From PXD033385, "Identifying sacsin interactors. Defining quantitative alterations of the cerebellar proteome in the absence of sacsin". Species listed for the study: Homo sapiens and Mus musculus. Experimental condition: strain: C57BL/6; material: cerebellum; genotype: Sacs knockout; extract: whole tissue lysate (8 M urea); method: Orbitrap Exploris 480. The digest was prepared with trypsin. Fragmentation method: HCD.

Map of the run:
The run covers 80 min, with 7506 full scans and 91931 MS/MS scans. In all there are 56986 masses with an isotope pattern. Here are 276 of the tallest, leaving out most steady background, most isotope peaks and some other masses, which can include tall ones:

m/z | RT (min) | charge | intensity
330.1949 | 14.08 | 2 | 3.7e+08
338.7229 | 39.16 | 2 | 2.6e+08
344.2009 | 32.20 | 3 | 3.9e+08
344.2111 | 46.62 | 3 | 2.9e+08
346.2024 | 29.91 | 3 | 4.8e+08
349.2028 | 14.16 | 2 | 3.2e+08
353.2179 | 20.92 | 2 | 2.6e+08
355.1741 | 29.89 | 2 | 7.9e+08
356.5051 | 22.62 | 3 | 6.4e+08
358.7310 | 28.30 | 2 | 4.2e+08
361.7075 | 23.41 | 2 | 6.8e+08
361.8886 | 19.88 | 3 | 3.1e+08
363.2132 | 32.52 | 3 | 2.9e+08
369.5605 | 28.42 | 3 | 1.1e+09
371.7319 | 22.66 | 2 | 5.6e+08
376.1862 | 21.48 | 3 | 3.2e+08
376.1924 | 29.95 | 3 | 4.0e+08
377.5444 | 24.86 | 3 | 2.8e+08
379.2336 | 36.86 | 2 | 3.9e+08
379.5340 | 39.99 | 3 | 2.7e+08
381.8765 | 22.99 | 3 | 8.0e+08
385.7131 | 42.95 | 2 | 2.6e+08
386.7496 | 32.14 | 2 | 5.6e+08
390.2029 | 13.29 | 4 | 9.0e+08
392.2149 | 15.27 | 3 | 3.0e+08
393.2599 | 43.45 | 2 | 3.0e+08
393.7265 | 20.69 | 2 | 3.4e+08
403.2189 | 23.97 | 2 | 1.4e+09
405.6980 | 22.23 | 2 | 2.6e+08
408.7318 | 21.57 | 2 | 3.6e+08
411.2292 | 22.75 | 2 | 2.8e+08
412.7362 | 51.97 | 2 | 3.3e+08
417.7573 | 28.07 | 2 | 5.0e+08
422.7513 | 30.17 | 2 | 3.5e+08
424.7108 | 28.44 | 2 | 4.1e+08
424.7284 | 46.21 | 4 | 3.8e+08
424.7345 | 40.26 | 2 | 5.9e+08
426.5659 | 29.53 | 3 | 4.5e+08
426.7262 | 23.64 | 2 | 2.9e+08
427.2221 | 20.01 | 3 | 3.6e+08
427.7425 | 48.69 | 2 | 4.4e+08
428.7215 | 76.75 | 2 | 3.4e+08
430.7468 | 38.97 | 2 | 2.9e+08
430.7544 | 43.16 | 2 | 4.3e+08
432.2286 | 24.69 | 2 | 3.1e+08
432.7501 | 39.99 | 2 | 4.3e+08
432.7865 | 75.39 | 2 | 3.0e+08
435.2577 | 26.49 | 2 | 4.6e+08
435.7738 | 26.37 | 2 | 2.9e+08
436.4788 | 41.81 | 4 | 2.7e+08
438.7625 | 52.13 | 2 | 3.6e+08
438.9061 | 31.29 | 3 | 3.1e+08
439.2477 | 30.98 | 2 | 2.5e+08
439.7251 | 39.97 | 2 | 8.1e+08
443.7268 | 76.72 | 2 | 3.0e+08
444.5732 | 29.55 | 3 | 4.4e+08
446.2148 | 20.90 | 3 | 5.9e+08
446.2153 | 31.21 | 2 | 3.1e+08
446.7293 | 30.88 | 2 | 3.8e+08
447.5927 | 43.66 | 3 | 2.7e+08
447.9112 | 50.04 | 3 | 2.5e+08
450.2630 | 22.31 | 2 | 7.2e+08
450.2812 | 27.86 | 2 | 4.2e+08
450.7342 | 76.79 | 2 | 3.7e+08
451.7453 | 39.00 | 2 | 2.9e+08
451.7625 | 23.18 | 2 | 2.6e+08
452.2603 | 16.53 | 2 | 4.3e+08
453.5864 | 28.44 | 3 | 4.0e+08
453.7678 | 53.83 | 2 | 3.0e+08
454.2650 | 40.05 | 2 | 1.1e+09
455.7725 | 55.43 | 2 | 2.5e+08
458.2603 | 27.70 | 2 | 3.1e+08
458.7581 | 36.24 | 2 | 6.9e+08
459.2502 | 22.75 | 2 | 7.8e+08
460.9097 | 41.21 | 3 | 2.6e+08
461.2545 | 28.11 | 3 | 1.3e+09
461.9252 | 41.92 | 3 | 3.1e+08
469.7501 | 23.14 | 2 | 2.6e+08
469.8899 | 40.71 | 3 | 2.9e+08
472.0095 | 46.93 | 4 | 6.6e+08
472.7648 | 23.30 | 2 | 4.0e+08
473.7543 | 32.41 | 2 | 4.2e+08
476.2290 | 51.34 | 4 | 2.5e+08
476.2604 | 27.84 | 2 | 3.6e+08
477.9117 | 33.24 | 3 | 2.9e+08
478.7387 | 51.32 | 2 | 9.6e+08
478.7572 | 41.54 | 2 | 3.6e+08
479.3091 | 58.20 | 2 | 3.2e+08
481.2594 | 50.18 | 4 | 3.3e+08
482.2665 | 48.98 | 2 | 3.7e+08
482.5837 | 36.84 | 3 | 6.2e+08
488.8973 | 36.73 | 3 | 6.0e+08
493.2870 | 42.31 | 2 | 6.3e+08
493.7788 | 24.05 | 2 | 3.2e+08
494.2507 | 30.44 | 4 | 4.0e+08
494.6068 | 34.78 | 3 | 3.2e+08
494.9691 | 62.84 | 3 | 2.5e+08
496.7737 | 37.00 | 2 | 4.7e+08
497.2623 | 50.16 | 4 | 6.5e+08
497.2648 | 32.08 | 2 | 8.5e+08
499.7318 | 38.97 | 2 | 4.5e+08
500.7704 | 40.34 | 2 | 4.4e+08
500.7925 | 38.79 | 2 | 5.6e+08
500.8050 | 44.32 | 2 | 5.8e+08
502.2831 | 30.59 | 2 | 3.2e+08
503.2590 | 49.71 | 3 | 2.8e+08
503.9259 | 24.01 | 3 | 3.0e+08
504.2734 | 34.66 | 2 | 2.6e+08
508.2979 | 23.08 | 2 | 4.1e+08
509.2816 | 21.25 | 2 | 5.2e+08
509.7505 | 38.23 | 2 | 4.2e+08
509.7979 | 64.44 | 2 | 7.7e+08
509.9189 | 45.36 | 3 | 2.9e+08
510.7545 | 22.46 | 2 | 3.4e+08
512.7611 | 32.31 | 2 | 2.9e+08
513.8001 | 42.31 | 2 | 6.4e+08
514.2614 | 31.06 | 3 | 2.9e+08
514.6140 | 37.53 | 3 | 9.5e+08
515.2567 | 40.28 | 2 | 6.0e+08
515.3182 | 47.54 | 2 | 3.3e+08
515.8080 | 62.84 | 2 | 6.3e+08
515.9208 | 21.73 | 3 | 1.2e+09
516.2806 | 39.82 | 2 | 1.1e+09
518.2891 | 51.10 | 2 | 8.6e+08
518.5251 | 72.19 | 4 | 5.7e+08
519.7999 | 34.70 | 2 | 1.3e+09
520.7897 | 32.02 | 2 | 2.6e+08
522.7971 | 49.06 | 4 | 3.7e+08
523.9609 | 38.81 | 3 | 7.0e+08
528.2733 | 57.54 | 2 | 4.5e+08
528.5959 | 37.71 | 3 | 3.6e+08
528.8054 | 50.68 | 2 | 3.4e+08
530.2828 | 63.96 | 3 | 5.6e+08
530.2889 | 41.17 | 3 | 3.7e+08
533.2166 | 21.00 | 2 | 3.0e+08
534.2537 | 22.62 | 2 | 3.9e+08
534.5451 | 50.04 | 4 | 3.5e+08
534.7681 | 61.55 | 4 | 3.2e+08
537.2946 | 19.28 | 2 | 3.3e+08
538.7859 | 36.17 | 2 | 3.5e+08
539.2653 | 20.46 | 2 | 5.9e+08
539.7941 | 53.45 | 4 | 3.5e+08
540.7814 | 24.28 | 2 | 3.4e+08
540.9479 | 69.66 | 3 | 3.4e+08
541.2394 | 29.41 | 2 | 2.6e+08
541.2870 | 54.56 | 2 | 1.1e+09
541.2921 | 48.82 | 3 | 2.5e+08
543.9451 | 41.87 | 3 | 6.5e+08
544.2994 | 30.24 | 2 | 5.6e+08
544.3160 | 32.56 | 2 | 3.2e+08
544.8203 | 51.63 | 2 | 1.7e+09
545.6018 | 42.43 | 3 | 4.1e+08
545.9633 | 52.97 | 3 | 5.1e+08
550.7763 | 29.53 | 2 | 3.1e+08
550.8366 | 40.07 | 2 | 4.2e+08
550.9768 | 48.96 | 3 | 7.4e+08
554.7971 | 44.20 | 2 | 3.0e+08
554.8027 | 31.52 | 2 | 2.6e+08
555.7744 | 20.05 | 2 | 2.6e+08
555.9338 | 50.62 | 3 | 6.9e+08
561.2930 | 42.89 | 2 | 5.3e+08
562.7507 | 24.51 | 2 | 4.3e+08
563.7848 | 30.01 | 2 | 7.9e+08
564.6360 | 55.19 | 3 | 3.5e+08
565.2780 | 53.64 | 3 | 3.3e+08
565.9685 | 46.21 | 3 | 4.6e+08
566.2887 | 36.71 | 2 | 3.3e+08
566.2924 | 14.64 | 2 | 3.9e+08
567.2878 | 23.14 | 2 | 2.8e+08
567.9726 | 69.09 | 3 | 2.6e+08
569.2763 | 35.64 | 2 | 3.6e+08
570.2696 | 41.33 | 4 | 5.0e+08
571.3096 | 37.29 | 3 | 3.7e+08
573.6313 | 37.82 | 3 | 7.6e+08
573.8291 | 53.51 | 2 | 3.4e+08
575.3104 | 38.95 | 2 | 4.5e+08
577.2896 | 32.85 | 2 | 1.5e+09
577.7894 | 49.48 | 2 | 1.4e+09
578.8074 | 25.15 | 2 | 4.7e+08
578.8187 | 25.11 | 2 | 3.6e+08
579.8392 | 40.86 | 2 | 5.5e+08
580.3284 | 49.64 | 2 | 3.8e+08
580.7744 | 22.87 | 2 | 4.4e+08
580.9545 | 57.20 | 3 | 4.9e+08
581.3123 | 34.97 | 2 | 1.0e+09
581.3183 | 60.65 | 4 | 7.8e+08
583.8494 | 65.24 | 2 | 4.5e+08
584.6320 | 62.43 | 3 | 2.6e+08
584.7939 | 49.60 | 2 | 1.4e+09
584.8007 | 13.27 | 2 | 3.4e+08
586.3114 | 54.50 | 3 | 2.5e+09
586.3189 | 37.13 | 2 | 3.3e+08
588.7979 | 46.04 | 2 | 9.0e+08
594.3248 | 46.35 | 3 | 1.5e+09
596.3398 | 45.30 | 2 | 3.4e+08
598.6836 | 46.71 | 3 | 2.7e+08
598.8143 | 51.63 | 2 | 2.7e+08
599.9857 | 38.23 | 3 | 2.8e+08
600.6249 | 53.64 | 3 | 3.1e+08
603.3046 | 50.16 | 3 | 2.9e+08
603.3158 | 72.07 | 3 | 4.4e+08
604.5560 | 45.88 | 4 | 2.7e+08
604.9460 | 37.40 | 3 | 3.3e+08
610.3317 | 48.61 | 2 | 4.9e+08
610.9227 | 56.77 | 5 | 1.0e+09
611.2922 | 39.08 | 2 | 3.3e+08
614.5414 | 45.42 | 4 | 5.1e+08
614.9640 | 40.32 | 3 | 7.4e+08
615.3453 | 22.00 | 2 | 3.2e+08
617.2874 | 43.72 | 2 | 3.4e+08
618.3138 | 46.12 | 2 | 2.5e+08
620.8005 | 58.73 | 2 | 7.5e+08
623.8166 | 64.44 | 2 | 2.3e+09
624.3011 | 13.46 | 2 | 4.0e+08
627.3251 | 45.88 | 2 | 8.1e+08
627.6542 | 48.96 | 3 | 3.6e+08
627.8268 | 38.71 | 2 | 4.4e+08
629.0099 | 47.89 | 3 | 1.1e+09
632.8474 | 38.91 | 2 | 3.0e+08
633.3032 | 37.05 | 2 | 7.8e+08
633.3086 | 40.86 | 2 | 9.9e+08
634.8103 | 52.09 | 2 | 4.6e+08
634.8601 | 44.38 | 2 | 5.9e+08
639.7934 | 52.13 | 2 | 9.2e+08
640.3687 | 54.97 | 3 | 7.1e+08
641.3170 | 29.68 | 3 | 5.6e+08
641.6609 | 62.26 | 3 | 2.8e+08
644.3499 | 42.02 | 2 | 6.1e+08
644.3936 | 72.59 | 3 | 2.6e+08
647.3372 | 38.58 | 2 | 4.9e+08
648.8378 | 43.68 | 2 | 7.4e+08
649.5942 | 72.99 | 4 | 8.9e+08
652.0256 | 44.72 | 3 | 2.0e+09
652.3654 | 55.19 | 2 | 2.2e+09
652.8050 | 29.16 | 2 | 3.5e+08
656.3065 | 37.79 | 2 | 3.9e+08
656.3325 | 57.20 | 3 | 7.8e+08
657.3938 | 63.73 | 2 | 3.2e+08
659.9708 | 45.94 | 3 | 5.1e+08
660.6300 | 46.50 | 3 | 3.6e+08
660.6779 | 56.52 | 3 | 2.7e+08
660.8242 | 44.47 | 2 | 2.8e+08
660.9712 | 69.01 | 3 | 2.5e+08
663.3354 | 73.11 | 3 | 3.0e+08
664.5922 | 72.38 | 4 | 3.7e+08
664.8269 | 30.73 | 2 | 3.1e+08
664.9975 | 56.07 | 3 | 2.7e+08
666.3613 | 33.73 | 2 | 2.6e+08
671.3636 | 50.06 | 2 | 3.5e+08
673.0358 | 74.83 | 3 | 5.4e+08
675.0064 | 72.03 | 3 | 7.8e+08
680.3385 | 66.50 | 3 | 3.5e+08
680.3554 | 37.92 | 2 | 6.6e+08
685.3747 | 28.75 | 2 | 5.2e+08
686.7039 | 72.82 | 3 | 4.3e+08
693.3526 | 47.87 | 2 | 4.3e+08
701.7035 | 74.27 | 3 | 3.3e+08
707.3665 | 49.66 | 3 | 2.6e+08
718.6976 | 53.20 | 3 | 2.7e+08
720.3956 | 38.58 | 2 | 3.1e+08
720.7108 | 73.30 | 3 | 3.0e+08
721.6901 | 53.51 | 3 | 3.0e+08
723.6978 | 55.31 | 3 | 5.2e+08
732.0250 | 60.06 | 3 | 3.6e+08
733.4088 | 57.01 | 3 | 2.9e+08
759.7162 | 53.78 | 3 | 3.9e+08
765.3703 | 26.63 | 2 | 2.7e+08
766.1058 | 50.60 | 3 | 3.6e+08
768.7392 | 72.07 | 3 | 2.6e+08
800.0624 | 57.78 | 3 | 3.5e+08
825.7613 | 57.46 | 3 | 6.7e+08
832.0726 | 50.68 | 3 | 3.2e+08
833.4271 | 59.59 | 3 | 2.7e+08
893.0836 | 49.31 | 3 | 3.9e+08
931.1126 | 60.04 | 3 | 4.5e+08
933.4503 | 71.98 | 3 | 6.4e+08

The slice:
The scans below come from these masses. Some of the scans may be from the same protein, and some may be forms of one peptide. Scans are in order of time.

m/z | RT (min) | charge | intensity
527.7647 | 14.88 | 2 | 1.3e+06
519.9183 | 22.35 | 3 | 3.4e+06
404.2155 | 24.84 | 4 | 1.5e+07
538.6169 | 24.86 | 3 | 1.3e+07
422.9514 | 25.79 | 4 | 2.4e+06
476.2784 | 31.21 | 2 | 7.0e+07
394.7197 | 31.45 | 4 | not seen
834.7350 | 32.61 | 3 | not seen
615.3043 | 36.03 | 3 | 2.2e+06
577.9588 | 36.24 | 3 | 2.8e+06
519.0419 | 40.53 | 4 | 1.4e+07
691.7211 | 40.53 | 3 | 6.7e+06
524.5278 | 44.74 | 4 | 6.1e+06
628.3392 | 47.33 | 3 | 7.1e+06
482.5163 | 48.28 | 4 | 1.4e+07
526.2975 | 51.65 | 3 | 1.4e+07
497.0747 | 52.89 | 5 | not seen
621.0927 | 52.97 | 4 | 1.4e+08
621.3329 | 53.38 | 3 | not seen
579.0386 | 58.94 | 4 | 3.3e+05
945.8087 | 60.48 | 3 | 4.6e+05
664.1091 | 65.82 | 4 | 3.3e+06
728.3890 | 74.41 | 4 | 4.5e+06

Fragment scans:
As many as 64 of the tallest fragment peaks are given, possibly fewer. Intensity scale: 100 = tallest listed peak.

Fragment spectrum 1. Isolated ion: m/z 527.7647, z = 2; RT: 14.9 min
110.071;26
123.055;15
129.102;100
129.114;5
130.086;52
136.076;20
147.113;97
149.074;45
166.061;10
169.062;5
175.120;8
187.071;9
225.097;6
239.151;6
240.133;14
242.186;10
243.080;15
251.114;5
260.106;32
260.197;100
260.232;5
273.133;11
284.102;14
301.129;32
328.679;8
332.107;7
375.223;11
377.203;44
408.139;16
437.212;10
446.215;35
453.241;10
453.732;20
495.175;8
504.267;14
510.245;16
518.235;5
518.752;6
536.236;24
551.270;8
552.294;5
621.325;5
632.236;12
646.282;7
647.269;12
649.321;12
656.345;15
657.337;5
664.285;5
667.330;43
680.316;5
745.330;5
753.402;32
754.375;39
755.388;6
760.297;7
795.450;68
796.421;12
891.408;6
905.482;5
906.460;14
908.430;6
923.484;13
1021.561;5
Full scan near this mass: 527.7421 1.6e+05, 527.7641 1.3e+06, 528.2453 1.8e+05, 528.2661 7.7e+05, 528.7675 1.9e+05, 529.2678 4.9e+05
Annotated peaks:
y2+	260.197
y1-H2O+	129.102
y1+	147.113
y1-NH3+	130.086
y5+	667.330
b2+	260.106
internal KYED	536.236
y7-NH3++	453.732
Imm-Y	136.076
internal YED	408.139
b2-NH3+	243.080
y4+	504.267
y7-NH3+	906.460
y7+	923.484
y5-H2O+	649.321
y3+	375.223
y7-H2O++	453.241
y2-H2O+	242.186
b4+	551.270
y7-H2O+	905.482
Top hit: MQKYEDIK
Confidence: 99%

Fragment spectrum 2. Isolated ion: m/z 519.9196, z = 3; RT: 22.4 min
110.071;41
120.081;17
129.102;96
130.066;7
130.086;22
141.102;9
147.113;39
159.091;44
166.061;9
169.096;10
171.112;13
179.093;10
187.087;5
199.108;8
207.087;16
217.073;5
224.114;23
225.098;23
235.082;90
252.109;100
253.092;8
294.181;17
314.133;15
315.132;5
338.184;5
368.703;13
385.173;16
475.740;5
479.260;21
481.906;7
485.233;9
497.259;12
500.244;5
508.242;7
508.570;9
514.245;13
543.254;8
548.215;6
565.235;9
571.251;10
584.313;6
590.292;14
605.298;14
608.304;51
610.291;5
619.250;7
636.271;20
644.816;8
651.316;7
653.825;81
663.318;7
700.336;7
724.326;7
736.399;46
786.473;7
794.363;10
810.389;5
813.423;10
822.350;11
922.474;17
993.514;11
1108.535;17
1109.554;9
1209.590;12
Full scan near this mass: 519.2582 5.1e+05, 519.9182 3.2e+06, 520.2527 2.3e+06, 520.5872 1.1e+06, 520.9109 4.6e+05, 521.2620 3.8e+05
Annotated peaks:
b2+	252.109
y1-H2O+	129.102
b2-NH3+	235.082
y11++	653.825
y5+	608.304
y6+	736.399
Imm-W	159.091
Imm-H	110.071
y1+	147.113
a2+	224.114
y1-NH3+	130.086
y4+	479.260
b6+	636.271
y2+	294.181
y7+	922.474
y9+	1108.535
Imm-F	120.081
internal PTDA	385.173
internal PTD	314.133
y10++	605.298
y5-H2O+	590.292
internal PT-CO	171.112
y6++	368.703
p-NH3+++	514.245
y8++	497.259
y10+	1209.590
y8+	993.514
b7+	822.350
internal PTDAW	571.251
b5+	565.235
y11-H2O++	644.816
internal PT	199.108
b6-NH3+	619.250
y12+++	481.906
b5-NH3+	548.215
internal EGQ	315.132
Top hit: NHPTDAWKEGQFK
Confidence: 99%

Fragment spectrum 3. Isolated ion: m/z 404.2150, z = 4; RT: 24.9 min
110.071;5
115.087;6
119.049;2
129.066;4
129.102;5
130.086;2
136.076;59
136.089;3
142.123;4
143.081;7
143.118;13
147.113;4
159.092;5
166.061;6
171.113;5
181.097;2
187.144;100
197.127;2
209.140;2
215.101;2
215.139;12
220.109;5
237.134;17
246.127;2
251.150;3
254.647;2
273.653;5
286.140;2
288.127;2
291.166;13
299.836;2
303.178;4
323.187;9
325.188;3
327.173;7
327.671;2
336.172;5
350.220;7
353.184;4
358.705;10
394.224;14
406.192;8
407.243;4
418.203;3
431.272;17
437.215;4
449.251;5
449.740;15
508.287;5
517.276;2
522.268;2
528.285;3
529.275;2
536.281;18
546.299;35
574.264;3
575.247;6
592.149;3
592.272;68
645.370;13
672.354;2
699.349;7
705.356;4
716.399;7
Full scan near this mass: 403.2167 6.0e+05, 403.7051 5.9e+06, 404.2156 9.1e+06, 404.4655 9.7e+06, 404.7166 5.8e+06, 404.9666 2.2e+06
Annotated peaks:
Imm-Y	136.076
y5+	546.299
b5+	536.281
y4+	431.272
b2+	237.134
y9-NH3++	449.740
y8++	394.224
internal LG-CO	143.118
y6+	645.370
y7++	358.705
y6++	323.187
internal AA	143.081
b3+	350.220
y7+	716.399
b6+	699.349
internal AA-CO	115.087
y1-H2O+	129.102
a5+	508.287
Imm-H	110.071
y9-H2O++	449.251
internal LG	171.113
y5++	273.653
internal GA	129.066
b4+	407.243
y1+	147.113
internal HLGE	437.215
internal HL	251.150
y5-H2O+	528.285
y1-NH3+	130.086
a2+	209.140
internal VD	215.101
y5-NH3+	529.275
internal AVD	286.140
Top hit: VHLGEYQAAVDGARK
Confidence: 99%

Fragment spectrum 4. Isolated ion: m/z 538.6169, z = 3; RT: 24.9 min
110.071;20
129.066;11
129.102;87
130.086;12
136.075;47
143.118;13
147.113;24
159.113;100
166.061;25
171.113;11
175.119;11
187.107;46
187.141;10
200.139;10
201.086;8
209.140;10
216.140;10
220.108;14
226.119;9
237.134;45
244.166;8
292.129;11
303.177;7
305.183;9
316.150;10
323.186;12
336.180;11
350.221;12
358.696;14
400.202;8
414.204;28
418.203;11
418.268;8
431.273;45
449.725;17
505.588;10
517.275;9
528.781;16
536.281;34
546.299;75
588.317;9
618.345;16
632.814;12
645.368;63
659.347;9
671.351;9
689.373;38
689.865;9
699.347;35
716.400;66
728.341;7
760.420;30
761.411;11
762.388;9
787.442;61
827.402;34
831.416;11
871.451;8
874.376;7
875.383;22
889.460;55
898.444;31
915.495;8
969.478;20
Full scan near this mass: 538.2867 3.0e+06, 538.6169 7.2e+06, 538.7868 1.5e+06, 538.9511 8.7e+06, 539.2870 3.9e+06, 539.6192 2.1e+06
The same neutral mass as scan 3, in a different charge state and at about the same time. Shared peaks include scan 3's b5+, b6+, y1+, y4+, y5+, y6+, y6++ and y7+.
Annotated peaks:
y1-H2O+	129.102
y5+	546.299
y7+	716.400
y6+	645.368
y8+	787.442
Imm-Y	136.075
b2+	237.134
y4+	431.273
b6+	699.347
b7+	827.402
b5+	536.281
b8+	898.444
b7++	414.204
y1+	147.113
Imm-H	110.071
b9+	969.478
b8++	449.725
internal LG-CO	143.118
b3+	350.221
y12++	632.814
y6++	323.186
y1-NH3+	130.086
internal GA	129.066
internal YQ	292.129
internal LG	171.113
a2+	209.140
y4++	216.140
a6+	671.351
y9+	915.495
Top hit: VHLGEYQAAVDGARK
Confidence: 99%

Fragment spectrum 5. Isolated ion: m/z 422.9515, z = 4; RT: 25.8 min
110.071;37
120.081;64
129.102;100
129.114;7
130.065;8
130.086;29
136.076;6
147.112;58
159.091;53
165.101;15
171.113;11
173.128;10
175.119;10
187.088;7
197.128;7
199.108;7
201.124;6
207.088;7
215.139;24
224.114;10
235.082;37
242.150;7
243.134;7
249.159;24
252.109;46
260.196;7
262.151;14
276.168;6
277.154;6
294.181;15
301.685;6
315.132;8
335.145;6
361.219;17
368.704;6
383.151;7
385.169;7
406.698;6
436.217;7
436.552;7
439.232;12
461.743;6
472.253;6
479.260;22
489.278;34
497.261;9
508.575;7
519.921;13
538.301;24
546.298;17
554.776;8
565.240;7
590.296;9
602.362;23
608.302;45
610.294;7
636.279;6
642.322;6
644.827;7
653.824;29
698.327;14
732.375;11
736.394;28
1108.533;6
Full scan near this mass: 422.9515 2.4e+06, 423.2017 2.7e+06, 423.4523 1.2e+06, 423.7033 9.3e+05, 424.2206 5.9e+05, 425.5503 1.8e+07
Against scan 2, this peptide measures about 131.04 Da heavier. The peaks in common include that scan's y2+, y4+, y5+, y6+, y6++, y8++, y9+ and y11++. Shifted by that mass: scan 2's b2+ to 383.151 (b3+ here).
Annotated peaks:
y1-H2O+	129.102
Imm-F	120.081
y1+	147.112
Imm-W	159.091
internal NH	252.109
y5+	608.302
Imm-H	110.071
y1-NH3+	130.086
y11++	653.824
y6+	736.394
y4+	479.260
y2+	294.181
y13+++	519.921
internal PT-CO	171.113
internal NH-CO	224.114
y8++	497.261
y5-H2O+	590.296
y9++	554.776
internal EGQ	315.132
internal PTDA	385.169
internal PT	199.108
b3+	383.151
y11+++ 13C	436.552
y11-H2O++	644.827
y11+++	436.217
y6++	368.704
y9+	1108.533
y7++	461.743
y2-H2O+	276.168
y2-NH3+	277.154
Top hit: MNHPTDAWKEGQFK
Confidence: 99%

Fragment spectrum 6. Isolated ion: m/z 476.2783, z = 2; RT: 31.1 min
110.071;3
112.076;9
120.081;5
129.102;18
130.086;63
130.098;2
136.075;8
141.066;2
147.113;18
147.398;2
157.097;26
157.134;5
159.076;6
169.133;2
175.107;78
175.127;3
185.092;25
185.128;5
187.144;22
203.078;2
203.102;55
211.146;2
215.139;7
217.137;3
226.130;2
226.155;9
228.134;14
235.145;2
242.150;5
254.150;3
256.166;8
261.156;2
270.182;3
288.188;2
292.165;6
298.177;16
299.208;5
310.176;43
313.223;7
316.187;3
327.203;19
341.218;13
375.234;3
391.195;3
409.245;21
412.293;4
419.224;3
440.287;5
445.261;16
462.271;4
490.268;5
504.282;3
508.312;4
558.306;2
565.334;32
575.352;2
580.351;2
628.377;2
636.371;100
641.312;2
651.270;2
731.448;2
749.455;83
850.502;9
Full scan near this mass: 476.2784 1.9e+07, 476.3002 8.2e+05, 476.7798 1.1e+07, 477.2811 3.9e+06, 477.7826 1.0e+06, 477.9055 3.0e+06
Annotated peaks:
y5+	636.371
y1-NH3+	130.086
y2+	310.176
a2+	187.144
y3+	409.245
internal LNV	327.203
y1-H2O+	129.102
y1+	147.113
b3-H2O+	298.177
y7+	850.502
Imm-Y	136.075
b2+	215.139
y2-H2O+	292.165
internal LNVY	490.268
b3+	316.187
Top hit: TITLNVYK
Confidence: 85%

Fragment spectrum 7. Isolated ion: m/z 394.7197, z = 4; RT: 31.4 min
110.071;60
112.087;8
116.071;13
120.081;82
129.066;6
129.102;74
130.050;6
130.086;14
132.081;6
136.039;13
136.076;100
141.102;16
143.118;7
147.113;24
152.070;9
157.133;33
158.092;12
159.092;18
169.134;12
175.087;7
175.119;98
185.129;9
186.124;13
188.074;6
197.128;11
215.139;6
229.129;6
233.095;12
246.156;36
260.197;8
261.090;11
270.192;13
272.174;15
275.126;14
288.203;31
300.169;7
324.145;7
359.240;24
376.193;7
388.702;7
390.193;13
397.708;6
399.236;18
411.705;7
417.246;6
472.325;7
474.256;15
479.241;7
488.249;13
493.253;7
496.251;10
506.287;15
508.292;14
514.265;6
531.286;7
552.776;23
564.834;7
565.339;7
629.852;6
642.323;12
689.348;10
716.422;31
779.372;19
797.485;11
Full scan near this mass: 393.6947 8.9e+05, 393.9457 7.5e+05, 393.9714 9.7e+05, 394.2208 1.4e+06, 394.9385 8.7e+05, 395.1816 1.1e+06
Annotated peaks:
y1+	175.119
Imm-H	110.071
y2+	246.156
y3+	359.240
b10++	552.776
b7+	779.372
b3+	399.236
b7++	390.193
b9++	488.249
b2+	270.192
y1-NH3+	158.092
b6+	642.323
y7+	797.485
Imm-R-NH3	112.087
y4+	472.325
b9-H2O++	479.241
y2-NH3+	229.129
Top hit: RLEAGDHPVELLAR
Confidence: 99%

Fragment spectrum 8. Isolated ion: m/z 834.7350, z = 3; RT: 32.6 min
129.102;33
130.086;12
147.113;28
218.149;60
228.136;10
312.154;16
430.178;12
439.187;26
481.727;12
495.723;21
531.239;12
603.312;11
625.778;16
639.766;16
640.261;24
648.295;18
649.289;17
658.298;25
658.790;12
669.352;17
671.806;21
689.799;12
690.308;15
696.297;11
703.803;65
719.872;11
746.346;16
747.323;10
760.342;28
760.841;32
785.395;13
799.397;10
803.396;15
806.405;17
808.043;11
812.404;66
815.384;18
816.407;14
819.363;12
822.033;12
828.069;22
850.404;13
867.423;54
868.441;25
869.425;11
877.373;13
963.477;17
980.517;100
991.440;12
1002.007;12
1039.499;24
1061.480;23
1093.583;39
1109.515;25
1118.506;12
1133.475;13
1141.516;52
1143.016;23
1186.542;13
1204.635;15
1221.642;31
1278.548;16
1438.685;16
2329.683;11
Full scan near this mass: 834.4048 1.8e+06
Annotated peaks:
y8+	980.517
p-CH4SO+++	812.404
b12++	703.803
y2+	218.149
y7+	867.423
b19++	1141.516
y9+	1093.583
y1-H2O+	129.102
b13++ 13C	760.841
y10+	1221.642
y1+	147.113
b13++	760.342
b7++	439.187
b9+	1061.480
p-NH3+++	828.069
b8++	495.723
y8-NH3+	963.477
b11++	639.766
b11+	1278.548
y12+	1438.685
y14-NH3++	803.396
y10-NH3+	1204.635
b7+	877.373
y7-NH3+	850.404
b7-H2O++	430.178
y1-NH3+	130.086
b9++	531.239
b10+	1118.506
y12++	719.872
internal IN	228.136
Top hit: M(ox)FDRHSSLAGC(cam)QIINYRTDAK selected as M+3
Confidence: 70%
Competing matches: MFDRH(ox)SSLAGC(cam)QIINYRTDAK selected as M+3, probability 25%
The doubt is over which residue is modified.

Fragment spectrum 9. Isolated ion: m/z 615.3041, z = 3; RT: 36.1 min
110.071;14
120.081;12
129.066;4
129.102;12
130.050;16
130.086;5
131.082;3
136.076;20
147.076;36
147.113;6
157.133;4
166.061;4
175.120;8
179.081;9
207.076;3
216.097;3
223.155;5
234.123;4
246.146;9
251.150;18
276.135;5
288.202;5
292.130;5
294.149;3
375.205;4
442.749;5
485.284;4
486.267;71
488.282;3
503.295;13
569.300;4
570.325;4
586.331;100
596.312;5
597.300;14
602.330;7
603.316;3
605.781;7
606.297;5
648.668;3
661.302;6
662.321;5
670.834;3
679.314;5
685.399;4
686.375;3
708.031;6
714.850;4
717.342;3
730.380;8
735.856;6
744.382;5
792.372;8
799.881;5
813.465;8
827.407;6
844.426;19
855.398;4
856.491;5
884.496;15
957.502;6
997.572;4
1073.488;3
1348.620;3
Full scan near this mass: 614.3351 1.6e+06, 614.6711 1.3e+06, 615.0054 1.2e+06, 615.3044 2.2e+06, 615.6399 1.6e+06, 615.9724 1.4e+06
Annotated peaks:
y1+	147.076
b2+	251.150
y1-NH3+	130.050
Imm-H	110.071
Imm-F	120.081
y2+	246.146
b10++	605.781
b12++	735.856
b11++	662.321
a2+	223.155
b13++	799.881
b4-H2O++	234.123
y1-H2O+	129.066
internal FQV	375.205
Top hit: LHSFESHKDEIFQVQ
Confidence: 90%

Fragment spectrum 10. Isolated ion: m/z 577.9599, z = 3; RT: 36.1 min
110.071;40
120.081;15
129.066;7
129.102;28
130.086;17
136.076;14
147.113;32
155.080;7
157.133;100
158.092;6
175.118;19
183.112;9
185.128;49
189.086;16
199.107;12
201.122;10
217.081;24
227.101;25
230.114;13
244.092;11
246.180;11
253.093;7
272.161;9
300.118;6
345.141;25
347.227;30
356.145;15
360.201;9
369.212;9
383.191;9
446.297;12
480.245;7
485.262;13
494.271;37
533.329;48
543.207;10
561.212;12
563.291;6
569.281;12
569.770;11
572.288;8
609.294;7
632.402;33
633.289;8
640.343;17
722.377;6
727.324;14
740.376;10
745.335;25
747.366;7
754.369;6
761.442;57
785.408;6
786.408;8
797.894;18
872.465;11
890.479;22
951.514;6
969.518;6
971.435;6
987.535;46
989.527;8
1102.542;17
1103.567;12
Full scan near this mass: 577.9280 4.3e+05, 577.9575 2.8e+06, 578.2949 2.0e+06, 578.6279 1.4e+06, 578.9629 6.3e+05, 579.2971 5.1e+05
Annotated peaks:
a2+	157.133
y7+	761.442
b2+	185.128
y5+	533.329
y9+	987.535
y9++	494.271
y6+	632.402
y1+	147.113
y3+	347.227
y1-H2O+	129.102
internal TQD	345.141
internal PE	227.101
b7+	745.335
internal SE	217.081
y8+	890.479
y1-NH3+	130.086
internal SE-CO	189.086
internal PEE	356.145
b7-H2O+	727.324
internal TQ	230.114
y9-H2O++	485.262
internal PE-CO	199.107
y4+	446.297
y8-H2O+	872.465
y2+	246.180
internal QD	244.092
internal LS	201.122
b4-H2O+	383.191
b3+	272.161
internal LS-H2O	183.112
p-NH3+++	572.288
b9+	971.435
y9-H2O+	969.518
Top hit: ALSETQDPEEVSVTVK
Confidence: 99%

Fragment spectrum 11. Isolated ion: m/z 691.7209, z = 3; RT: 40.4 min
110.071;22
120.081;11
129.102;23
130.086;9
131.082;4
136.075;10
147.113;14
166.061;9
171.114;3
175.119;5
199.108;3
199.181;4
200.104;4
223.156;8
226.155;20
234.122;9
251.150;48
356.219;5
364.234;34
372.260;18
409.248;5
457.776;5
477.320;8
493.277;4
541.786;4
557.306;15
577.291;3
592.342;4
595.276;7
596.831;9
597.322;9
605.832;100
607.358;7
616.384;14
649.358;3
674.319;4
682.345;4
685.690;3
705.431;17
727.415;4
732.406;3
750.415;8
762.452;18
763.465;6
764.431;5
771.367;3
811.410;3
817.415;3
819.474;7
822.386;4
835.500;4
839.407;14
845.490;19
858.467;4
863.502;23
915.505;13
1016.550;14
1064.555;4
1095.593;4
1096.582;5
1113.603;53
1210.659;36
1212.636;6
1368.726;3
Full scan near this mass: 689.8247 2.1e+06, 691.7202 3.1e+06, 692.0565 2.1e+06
Annotated peaks:
y11++	605.832
y10+	1113.603
b2+	251.150
y11+	1210.659
b3+	364.234
y1-H2O+	129.102
b8+	863.502
Imm-H	110.071
internal PK	226.155
b8-H2O+	845.490
b7+	762.452
y3+	372.260
b6+	705.431
y10++	557.306
y9+	1016.550
y5+	616.384
y1+	147.113
y8+	915.505
Imm-F	120.081
y11-H2O++	596.831
y1-NH3+	130.086
y11-NH3++	597.322
b4+	477.320
a2+	223.156
y10-NH3+	1096.582
internal IIE	356.219
y10-H2O+	1095.593
internal HIIE	493.277
y6-NH3+	727.415
a8+	835.500
internal TP-CO	171.114
y13+	1368.726
internal TP	199.108
Top hit: LHIIEVGTPPTGNQPFPKK
Confidence: 99%

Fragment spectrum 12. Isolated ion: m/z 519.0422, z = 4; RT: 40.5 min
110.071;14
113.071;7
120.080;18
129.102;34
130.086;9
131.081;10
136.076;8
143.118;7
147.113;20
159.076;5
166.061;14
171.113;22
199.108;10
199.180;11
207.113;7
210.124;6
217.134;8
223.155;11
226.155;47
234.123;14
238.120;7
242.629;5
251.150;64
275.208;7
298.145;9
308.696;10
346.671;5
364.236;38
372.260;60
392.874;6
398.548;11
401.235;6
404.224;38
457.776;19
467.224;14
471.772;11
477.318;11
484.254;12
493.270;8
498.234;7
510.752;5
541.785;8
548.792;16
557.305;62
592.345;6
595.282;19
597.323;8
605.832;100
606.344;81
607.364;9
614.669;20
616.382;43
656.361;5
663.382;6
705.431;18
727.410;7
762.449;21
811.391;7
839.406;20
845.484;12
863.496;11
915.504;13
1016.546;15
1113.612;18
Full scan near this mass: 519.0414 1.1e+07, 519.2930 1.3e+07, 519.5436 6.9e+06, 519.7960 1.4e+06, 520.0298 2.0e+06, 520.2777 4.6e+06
The same neutral mass as scan 11, at another charge and at about the same time. Shared peaks include that scan's y1+, y3+, y5+, y8+, y9+, y10+, y10++ and y11++.
Annotated peaks:
y11++	605.832
b2+	251.150
y10++	557.305
y3+	372.260
internal PK	226.155
y5+	616.382
b3+	364.236
y11+++	404.224
y1-H2O+	129.102
internal TP-CO	171.113
b7+	762.449
y1+	147.113
internal PPTGNQ	595.282
b6+	705.431
y10+	1113.612
Imm-F	120.080
y10-NH3++	548.792
y9+	1016.546
Imm-H	110.071
internal PPTGN	467.224
y8+	915.504
b8-H2O+	845.484
b8+	863.496
a2+	223.155
b4+	477.318
b9-H2O++	471.772
y5++	308.696
internal GT-CO	131.081
internal TP	199.108
y1-NH3+	130.086
y11-NH3++	597.323
y2+	275.208
internal PTGNQ	498.234
y6-NH3+	727.410
internal GT	159.076
y12++	656.361
Top hit: LHIIEVGTPPTGNQPFPKK
Confidence: 99%

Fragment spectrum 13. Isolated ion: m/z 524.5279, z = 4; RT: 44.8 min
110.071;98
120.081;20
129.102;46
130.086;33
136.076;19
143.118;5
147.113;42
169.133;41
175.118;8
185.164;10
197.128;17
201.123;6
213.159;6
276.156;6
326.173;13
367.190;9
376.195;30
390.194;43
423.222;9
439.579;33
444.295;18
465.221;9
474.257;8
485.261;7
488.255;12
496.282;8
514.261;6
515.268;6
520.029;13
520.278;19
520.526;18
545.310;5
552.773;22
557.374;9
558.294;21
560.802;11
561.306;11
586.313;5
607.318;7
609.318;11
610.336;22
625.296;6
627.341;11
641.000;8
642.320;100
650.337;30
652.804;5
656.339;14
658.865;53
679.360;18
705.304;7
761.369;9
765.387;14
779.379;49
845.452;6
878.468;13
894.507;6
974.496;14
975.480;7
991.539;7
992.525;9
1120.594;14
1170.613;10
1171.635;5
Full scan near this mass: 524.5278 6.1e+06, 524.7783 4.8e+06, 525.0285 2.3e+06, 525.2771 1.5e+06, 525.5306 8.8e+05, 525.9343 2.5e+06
Against scan 7, the neutral mass is about 519.23 Da heavier. Shared peaks include scan 7's b6+, b7+, b7++, b9++ and b10++. Shifted by that mass: scan 7's y2+ to 765.387 (y6+ here), y3+ to 878.468 (y7+ here).
Annotated peaks:
b6+	642.320
Imm-H	110.071
y11++	658.865
b7+	779.379
y1-H2O+	129.102
b7++	390.194
y1+	147.113
internal PV-CO	169.133
y11+++	439.579
y1-NH3+	130.086
b17+++	650.337
b10++	552.773
y10++	610.336
b15+++	558.294
Imm-F	120.081
p-NH3++++	520.278
p-NH3++++ 13C	520.526
internal PV	197.128
y6+	765.387
y9+	1120.594
p-H2O++++	520.029
y7+	878.468
internal PVE	326.173
b9++	488.255
b11++	609.318
y9++ 13C	561.306
y9++	560.802
b7-H2O+	761.369
y3+	423.222
y8++	496.282
b16+++	607.318
y12+++	485.261
b6-NH3+	625.296
y2+	276.156
Top hit: RLEAGDHPVELLARDFEK
Confidence: 99%

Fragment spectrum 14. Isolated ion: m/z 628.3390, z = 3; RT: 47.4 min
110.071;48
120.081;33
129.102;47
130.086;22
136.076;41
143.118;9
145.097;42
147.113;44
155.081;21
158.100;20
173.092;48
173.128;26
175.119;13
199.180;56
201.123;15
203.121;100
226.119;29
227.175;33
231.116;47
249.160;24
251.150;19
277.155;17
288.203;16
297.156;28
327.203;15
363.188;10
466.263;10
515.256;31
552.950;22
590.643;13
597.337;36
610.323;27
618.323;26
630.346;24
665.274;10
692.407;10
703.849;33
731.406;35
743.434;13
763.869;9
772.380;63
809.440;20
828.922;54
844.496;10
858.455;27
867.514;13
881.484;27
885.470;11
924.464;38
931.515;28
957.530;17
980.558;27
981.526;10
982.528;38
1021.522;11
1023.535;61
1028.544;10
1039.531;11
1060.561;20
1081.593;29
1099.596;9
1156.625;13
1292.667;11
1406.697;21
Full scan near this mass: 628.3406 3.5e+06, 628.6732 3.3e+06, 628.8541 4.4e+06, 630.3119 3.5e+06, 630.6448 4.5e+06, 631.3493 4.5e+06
Annotated peaks:
y13++	772.380
a2+	199.180
y14++	828.922
Imm-H	110.071
y1-H2O+	129.102
y1+	147.113
y6+	731.406
b2+	227.175
y12++	703.849
y13+++	515.256
y8+	931.515
y5+	618.323
y14+++	552.950
y1-NH3+	130.086
y12+	1406.697
y9+	1060.561
y15+++	590.643
y11+	1292.667
b9+	1039.531
y15++	885.470
b9-H2O+	1021.522
y8++	466.263
y7+	844.496
b6+	692.407
y13-NH3++	763.869
Top hit: IILHNTMESLLERGEK
Confidence: 99%

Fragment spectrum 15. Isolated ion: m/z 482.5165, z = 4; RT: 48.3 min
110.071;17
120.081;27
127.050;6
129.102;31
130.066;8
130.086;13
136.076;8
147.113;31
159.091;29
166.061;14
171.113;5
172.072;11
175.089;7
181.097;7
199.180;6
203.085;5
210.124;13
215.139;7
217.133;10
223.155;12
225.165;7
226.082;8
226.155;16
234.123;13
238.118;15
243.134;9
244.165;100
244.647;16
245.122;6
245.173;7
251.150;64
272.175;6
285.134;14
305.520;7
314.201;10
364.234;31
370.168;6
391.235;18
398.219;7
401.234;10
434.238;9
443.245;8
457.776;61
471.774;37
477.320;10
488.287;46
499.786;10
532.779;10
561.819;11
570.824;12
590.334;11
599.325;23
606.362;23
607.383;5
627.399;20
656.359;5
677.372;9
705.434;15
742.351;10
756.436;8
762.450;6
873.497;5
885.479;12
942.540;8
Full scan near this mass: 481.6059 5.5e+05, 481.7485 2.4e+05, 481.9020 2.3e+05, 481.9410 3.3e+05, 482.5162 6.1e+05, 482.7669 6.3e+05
Against scan 12, this peptide measures about 146.10 Da lighter. Shared peaks include that scan's b2+, b3+, b4+, b6+, b7+ and y1+. Moved by the same mass, divided by the ion's charge: that scan's y11++ to 532.779 (y10++ here).
Annotated peaks:
y2+	244.165
b2+	251.150
y4+	488.287
b9-H2O++	471.774
b3+	364.234
y1-H2O+	129.102
y1+	147.113
Imm-F	120.081
b5+	606.362
y3+	391.235
Imm-H	110.071
y2-H2O+	226.155
y4++	244.647
b6+	705.434
internal PT(-h2o)G	238.118
y1-NH3+	130.086
a2+	223.155
b11++	570.824
b11-H2O++	561.819
b12-H2O++	590.334
internal GN	172.072
y10++	532.779
b4+	477.320
internal IE	243.134
b9-H2O+	942.540
internal PT(-h2o)	181.097
internal IE-CO	215.139
b7+	762.450
b13++	656.359
Top hit: LHIIEVGTPPT(-h2o)GNQPFPK
Confidence: 70%
Competing matches: LHIIEVGT(-h2o)PPTGNQPFPK, probability 10%
The doubt is over which residue is modified.

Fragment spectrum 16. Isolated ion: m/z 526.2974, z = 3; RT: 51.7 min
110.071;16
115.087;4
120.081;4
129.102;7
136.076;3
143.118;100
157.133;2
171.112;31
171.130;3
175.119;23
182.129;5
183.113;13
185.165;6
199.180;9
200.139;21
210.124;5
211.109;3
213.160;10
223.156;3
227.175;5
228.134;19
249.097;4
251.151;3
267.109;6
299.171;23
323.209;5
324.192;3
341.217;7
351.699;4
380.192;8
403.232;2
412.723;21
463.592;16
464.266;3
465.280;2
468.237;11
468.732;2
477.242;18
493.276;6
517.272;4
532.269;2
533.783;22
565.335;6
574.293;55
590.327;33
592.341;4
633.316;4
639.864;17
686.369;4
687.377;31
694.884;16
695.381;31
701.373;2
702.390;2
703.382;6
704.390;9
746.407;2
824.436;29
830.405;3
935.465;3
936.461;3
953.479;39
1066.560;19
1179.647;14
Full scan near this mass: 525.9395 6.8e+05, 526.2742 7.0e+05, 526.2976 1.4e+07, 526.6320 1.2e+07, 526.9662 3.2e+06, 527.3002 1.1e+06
Annotated peaks:
a2+	143.118
y5+	574.293
y8+	953.479
y10++	590.327
b2+	171.112
y6+	687.377
y12-NH3++	695.381
y7+	824.436
b3+	299.171
y1+	175.119
y9++	533.783
internal VQ-CO	200.139
y7++	412.723
y9+	1066.560
internal VQ	228.134
y8++	477.242
y11++	639.864
Imm-H	110.071
y12-H2O++	694.884
y10+	1179.647
y8-H2O++	468.237
internal VL	213.160
internal LI-CO	199.180
internal IEH	380.192
internal QVL	341.217
internal LIEH	493.276
internal EH	267.109
internal VL-CO	185.165
internal LI	227.175
y4+	517.272
internal EH-H2O	249.097
y8-NH3+	936.461
y8-H2O+	935.465
internal HI-CO	223.156
internal HI	251.151
y8-NH3++	468.732
y3+	403.232
Top hit: AVQVLIEHIGNLDR
Confidence: 99%

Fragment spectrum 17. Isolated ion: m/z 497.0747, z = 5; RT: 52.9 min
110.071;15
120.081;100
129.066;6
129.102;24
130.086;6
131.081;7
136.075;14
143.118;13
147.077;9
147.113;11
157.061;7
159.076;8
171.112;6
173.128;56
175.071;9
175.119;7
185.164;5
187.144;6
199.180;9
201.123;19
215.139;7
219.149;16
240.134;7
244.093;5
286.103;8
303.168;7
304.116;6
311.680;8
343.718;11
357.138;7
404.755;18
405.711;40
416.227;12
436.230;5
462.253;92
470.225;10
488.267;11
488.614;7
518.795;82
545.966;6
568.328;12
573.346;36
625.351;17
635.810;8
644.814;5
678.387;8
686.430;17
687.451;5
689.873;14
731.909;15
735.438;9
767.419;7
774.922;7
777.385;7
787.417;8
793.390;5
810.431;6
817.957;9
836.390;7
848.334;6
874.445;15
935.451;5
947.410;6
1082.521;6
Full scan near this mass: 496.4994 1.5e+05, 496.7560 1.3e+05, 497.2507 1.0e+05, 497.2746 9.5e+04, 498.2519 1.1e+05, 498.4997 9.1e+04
Annotated peaks:
Imm-F	120.081
a2+	173.128
y5+	573.346
y1-H2O+	129.102
b2+	201.123
y6+	686.430
Imm-H	110.071
y14++	731.909
y1+	147.113
y6++	343.718
b5-H2O+	470.225
y16++	817.957
b3-H2O+	240.134
y1-NH3+	130.086
Top hit: ISGETIFVTAPHEATAGIIGVNRK
Confidence: 90%

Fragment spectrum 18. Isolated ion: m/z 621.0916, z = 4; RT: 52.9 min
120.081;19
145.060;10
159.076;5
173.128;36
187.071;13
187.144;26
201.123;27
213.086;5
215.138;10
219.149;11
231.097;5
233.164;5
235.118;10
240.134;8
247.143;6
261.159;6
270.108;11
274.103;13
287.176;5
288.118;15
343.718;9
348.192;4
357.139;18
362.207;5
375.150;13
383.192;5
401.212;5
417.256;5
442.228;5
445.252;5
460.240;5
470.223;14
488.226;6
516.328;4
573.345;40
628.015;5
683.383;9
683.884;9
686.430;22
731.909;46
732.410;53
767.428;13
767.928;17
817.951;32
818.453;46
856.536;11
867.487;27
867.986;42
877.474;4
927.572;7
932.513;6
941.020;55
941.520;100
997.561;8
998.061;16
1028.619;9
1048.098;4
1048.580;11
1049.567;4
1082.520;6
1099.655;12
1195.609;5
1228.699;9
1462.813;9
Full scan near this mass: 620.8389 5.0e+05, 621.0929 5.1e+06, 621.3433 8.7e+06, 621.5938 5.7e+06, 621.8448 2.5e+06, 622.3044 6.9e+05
Same neutral mass as scan 17, in a different charge state and at about the same time. Shared peaks include scan 17's b2+, y5+, y6+, y6++, y14++ and y16++.
Annotated peaks:
y18++ 13C	941.520
y18++	941.020
y14++ 13C	732.410
y14++	731.909
y16++ 13C	818.453
y17++ 13C	867.986
y5+	573.345
a2+	173.128
y16++	817.951
b2+	201.123
y17++	867.487
internal TI-CO	187.144
y6+	686.430
Imm-F	120.081
y15++ 13C	767.928
y19++ 13C	998.061
internal GET	288.118
b5-H2O+	470.223
internal SGE	274.103
internal GE	187.071
internal SGET	375.150
y15++	767.428
y11+	1099.655
y8+	856.536
internal FV-CO	219.149
internal GET-H2O	270.108
internal TI	215.138
internal PH	235.118
internal SG	145.060
y13++ 13C	683.884
y6++	343.718
y13++	683.383
y14+	1462.813
y12+	1228.699
y10+	1028.619
b3-H2O+	240.134
y19++	997.561
y9+	927.572
y18-NH3++	932.513
internal FV	247.143
internal IF	261.159
internal IF-CO	233.164
internal ET-H2O	213.086
internal GE-CO	159.076
y3+	417.256
internal ET	231.097
internal TIF	362.207
y5++	287.176
y4+	516.328
internal FVT	348.192
Top hit: ISGETIFVTAPHEATAGIIGVNRK
Confidence: 99%

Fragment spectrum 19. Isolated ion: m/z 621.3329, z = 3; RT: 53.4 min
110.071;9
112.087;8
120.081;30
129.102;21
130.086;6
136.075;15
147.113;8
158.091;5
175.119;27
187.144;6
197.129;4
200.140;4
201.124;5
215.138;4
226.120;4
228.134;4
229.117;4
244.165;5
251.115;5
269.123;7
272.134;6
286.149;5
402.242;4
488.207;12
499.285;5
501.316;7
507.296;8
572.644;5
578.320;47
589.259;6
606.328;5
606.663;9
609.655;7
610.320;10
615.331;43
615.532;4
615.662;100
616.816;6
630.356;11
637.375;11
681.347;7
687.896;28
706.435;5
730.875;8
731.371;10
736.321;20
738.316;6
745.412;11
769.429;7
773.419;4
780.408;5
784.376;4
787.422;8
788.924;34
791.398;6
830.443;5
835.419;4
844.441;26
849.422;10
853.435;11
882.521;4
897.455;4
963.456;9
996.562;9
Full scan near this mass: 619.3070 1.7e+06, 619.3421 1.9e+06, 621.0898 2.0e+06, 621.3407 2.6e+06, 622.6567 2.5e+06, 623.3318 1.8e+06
Annotated peaks:
p-NH3+++	615.662
y14+++	578.320
p-H2O+++	615.331
y13++	788.924
Imm-F	120.081
y11++	687.896
y1+	175.119
b14++	844.441
b6+	736.321
b4+	488.207
y5+	630.356
y10++	637.375
y12++	745.412
b7+	849.422
b12++ 13C	731.371
y8-NH3+	996.562
b8+	963.456
b13++	787.422
y8++	507.296
b12++	730.875
Imm-R-NH3	112.087
y4+	501.316
y6-NH3+	769.429
b11++	681.347
b2-NH3+	269.123
y2-NH3+	272.134
b5+	589.259
b10++	616.816
y1-NH3+	158.091
internal EV-CO	201.124
b2+	286.149
y13-NH3++	780.408
y3+	402.242
internal IN	228.134
y7-NH3+	882.521
internal EV	229.117
internal IN-CO	200.140
Top hit: ERSDTFINLREVLNR
Confidence: 99%

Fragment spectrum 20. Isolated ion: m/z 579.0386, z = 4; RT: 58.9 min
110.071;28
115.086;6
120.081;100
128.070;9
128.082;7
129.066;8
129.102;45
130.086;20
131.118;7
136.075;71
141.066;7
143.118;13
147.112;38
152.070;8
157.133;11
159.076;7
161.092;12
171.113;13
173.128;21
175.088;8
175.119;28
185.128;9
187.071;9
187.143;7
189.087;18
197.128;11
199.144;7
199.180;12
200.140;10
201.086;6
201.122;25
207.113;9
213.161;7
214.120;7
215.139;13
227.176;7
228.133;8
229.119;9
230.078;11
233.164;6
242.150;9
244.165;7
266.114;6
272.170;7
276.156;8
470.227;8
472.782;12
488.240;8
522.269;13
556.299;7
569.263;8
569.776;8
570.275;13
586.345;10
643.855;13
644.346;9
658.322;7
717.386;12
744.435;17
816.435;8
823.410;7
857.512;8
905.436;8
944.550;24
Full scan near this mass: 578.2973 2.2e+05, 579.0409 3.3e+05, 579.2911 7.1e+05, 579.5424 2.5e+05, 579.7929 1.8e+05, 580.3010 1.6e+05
Annotated peaks:
Imm-F	120.081
Imm-Y	136.075
y1-H2O+	129.102
y1+	147.112
internal SI	201.122
y8+	944.550
internal SI-CO	173.128
y1-NH3+	130.086
b2+	189.087
y6+	744.435
y11++	643.855
a2+	161.092
y8++	472.782
y12++	717.386
internal LA-CO	157.133
internal DN	230.078
y10++	586.345
internal NI-CO	200.140
internal ID	229.119
internal LA	185.128
internal DA	187.071
internal NI	228.133
b5+	488.240
y7+	857.512
b5-H2O+	470.227
y2+	276.156
internal DA-CO	159.076
y14-NH3++	823.410
Top hit: TSIDAYDNFDNISLAQRLEK
Confidence: 99%

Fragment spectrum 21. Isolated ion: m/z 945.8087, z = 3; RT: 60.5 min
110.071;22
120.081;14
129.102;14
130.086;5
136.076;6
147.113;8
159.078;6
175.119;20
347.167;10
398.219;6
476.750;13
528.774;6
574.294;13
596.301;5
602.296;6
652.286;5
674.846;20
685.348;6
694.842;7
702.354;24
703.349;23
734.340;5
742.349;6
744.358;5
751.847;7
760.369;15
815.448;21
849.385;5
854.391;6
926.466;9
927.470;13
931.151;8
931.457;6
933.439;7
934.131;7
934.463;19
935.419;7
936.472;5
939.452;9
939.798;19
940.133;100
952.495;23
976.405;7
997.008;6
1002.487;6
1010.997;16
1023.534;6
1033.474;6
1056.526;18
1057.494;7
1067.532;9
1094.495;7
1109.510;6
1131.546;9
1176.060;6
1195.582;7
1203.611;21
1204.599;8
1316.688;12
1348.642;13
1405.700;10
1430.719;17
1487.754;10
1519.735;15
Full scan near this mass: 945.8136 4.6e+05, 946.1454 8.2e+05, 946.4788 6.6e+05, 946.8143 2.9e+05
Annotated peaks:
p-NH3+++	940.133
y6+	702.354
y8+	952.495
y13++	703.349
Imm-H	110.071
y7+	815.448
b10+	1203.611
y12++	674.846
y1+	175.119
p-H2O+++	939.798
b9+	1056.526
b12+	1430.719
b18++	1010.997
y14++	760.369
y14+	1519.735
Imm-F	120.081
y5+	574.294
y8++	476.750
b11+	1316.688
b13+	1487.754
y13+	1405.700
y3+	347.167
b19++	1067.532
b20++	1131.546
y14-NH3++	751.847
y13-NH3++	694.842
b21++	1195.582
b9++	528.774
y9+	1023.534
b18-NH3++	1002.487
b10++	602.296
y21++	1176.060
Top hit: TNRLAELEEFINGPNNAHIQQVGDR
Confidence: 99%

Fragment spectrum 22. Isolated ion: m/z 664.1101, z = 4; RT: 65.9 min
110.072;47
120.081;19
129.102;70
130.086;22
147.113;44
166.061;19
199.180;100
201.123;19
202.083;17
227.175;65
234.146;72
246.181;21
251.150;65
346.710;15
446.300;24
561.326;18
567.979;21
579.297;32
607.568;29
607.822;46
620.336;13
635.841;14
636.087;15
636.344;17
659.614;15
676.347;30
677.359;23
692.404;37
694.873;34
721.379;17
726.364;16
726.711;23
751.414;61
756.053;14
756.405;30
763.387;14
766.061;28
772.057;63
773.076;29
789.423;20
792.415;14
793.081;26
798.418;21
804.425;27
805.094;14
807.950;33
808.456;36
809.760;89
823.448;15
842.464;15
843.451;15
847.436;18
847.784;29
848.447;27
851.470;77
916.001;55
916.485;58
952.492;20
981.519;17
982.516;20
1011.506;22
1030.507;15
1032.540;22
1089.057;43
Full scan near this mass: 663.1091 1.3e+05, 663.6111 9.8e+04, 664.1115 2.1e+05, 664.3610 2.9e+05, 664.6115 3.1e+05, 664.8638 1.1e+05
Against scan 14, this peptide measures about 770.42 Da heavier. The peaks in common include that scan's b2+, b6+ and y1+. Shifted by that mass, divided by the ion's charge: scan 14's y8++ to 851.470 (y15++ here), y12++ to 1089.057 (y19++ here), y13+++ to 772.057 (y20+++ here), y14+++ to 809.760 (y21+++ here), y15+++ to 847.436 (y22+++ here).
Annotated peaks:
a2+	199.180
y21+++	809.760
y15++	851.470
y2+	234.146
y1-H2O+	129.102
b2+	227.175
internal LH	251.150
y20+++	772.057
y13++	751.414
y16++	916.001
Imm-H	110.072
y21++++ 13C	607.822
y1+	147.113
y19++	1089.057
b6+	692.404
y14++ 13C	808.456
y12++	694.873
y14++	807.950
y20++++	579.297
y6+	676.347
y21++++	607.568
b14++	804.425
y4+	446.300
y1-NH3+	130.086
y15+++	567.979
y7+	789.423
b8+	952.492
internal SL	201.123
y5+	561.326
y22+++	847.436
y22++++ 13C2	636.344
y17++	981.519
y19+++	726.364
y15-H2O++	842.464
b6++	346.710
p-H2O++++	659.614
y22++++ 13C	636.087
b7+	823.448
y22++++	635.841
Top hit: IILHNTMESLLERGEKLDDLVSK
Confidence: 99%

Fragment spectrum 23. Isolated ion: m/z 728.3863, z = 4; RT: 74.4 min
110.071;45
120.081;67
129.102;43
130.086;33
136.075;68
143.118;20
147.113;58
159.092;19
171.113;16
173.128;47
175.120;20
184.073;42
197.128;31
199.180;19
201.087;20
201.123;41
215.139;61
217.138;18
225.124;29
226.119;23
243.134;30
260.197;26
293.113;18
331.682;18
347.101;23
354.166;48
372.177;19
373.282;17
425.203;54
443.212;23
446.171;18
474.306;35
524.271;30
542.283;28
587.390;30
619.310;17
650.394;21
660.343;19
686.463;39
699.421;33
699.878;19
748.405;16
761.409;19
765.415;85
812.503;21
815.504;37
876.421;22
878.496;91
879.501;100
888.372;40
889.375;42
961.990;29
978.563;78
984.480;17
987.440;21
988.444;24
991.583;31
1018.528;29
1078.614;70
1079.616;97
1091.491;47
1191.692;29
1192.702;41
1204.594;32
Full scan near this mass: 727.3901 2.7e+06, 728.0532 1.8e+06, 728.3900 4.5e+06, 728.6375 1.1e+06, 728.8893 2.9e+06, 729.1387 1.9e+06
Annotated peaks:
Imm-H	110.071
y6+	699.421
y17++	961.990
y18++	1018.528
y7+	812.503
y1+	175.120
y25++++	699.878
b19-H2O++	984.480
Top hit: GGPQSVIHVLADEVQHCQSILNSLLPR
Confidence: 60%

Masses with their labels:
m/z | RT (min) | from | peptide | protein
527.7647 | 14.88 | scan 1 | MQKYEDIK | Gpm6a
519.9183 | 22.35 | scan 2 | NHPTDAWKEGQFK | Cltc
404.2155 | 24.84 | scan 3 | VHLGEYQAAVDGARK | Cltc
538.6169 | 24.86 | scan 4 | VHLGEYQAAVDGARK | Cltc
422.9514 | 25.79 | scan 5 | MNHPTDAWKEGQFK | Cltc
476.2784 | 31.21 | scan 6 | TITLNVYK | a variant or close relative of Capn2
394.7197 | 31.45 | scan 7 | RLEAGDHPVELLAR | Sparc
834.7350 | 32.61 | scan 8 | M(ox)FDRHSSLAGC(cam)QIINYRTDAK selected as M+3 (site uncertain) | Cltc
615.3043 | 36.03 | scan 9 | LHSFESHKDEIFQVQ | Rbbp4
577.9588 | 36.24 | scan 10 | ALSETQDPEEVSVTVK | Cltc
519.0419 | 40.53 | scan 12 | LHIIEVGTPPTGNQPFPKK | Cltc
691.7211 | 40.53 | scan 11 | LHIIEVGTPPTGNQPFPKK | Cltc
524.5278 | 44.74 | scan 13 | RLEAGDHPVELLARDFEK | Sparc
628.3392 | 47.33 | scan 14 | IILHNTMESLLERGEK | Ykt6
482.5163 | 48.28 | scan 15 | LHIIEVGTPPT(-h2o)GNQPFPK (site uncertain) | Cltc
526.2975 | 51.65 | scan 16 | AVQVLIEHIGNLDR | Cltc
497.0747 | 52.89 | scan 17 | ISGETIFVTAPHEATAGIIGVNRK | Cltc
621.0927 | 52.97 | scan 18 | ISGETIFVTAPHEATAGIIGVNRK | Cltc
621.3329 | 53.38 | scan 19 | ERSDTFINLREVLNR | Capn2
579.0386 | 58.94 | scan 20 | TSIDAYDNFDNISLAQRLEK | Cltc
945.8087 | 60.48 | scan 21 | TNRLAELEEFINGPNNAHIQQVGDR | Cltc
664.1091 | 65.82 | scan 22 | IILHNTMESLLERGEKLDDLVSK | Ykt6
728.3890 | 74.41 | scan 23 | GGPQSVIHVLADEVQHCQSILNSLLPR (uncertain) | Phka1, if the peptide is right

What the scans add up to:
- Scans 2, 3, 4, 5, 8, 10, 11, 12, 15, 16, 17, 18, 20 and 21: 11 peptides of Clathrin heavy chain 1 (Cltc, Q68FD5). These scans cover residues 141-161, 228-246, 298-321, 978-993, 1081-1094, 1180-1204, 1232-1246, 1379-1392 and 1482-1501 of its 1675 residues.
- Scans 6 and 19: 2 peptides of Calpain-2 catalytic subunit (Capn2, O08529) or of its close relatives.
- Scans 7 and 13: 2 peptides of SPARC (Sparc, P07214). These scans cover residues 204-221 of its 302 residues.
- Scans 14 and 22: 2 peptides of Synaptobrevin homolog YKT6 (Ykt6, Q9CQW1). These scans cover residues 151-173 of its 198 residues.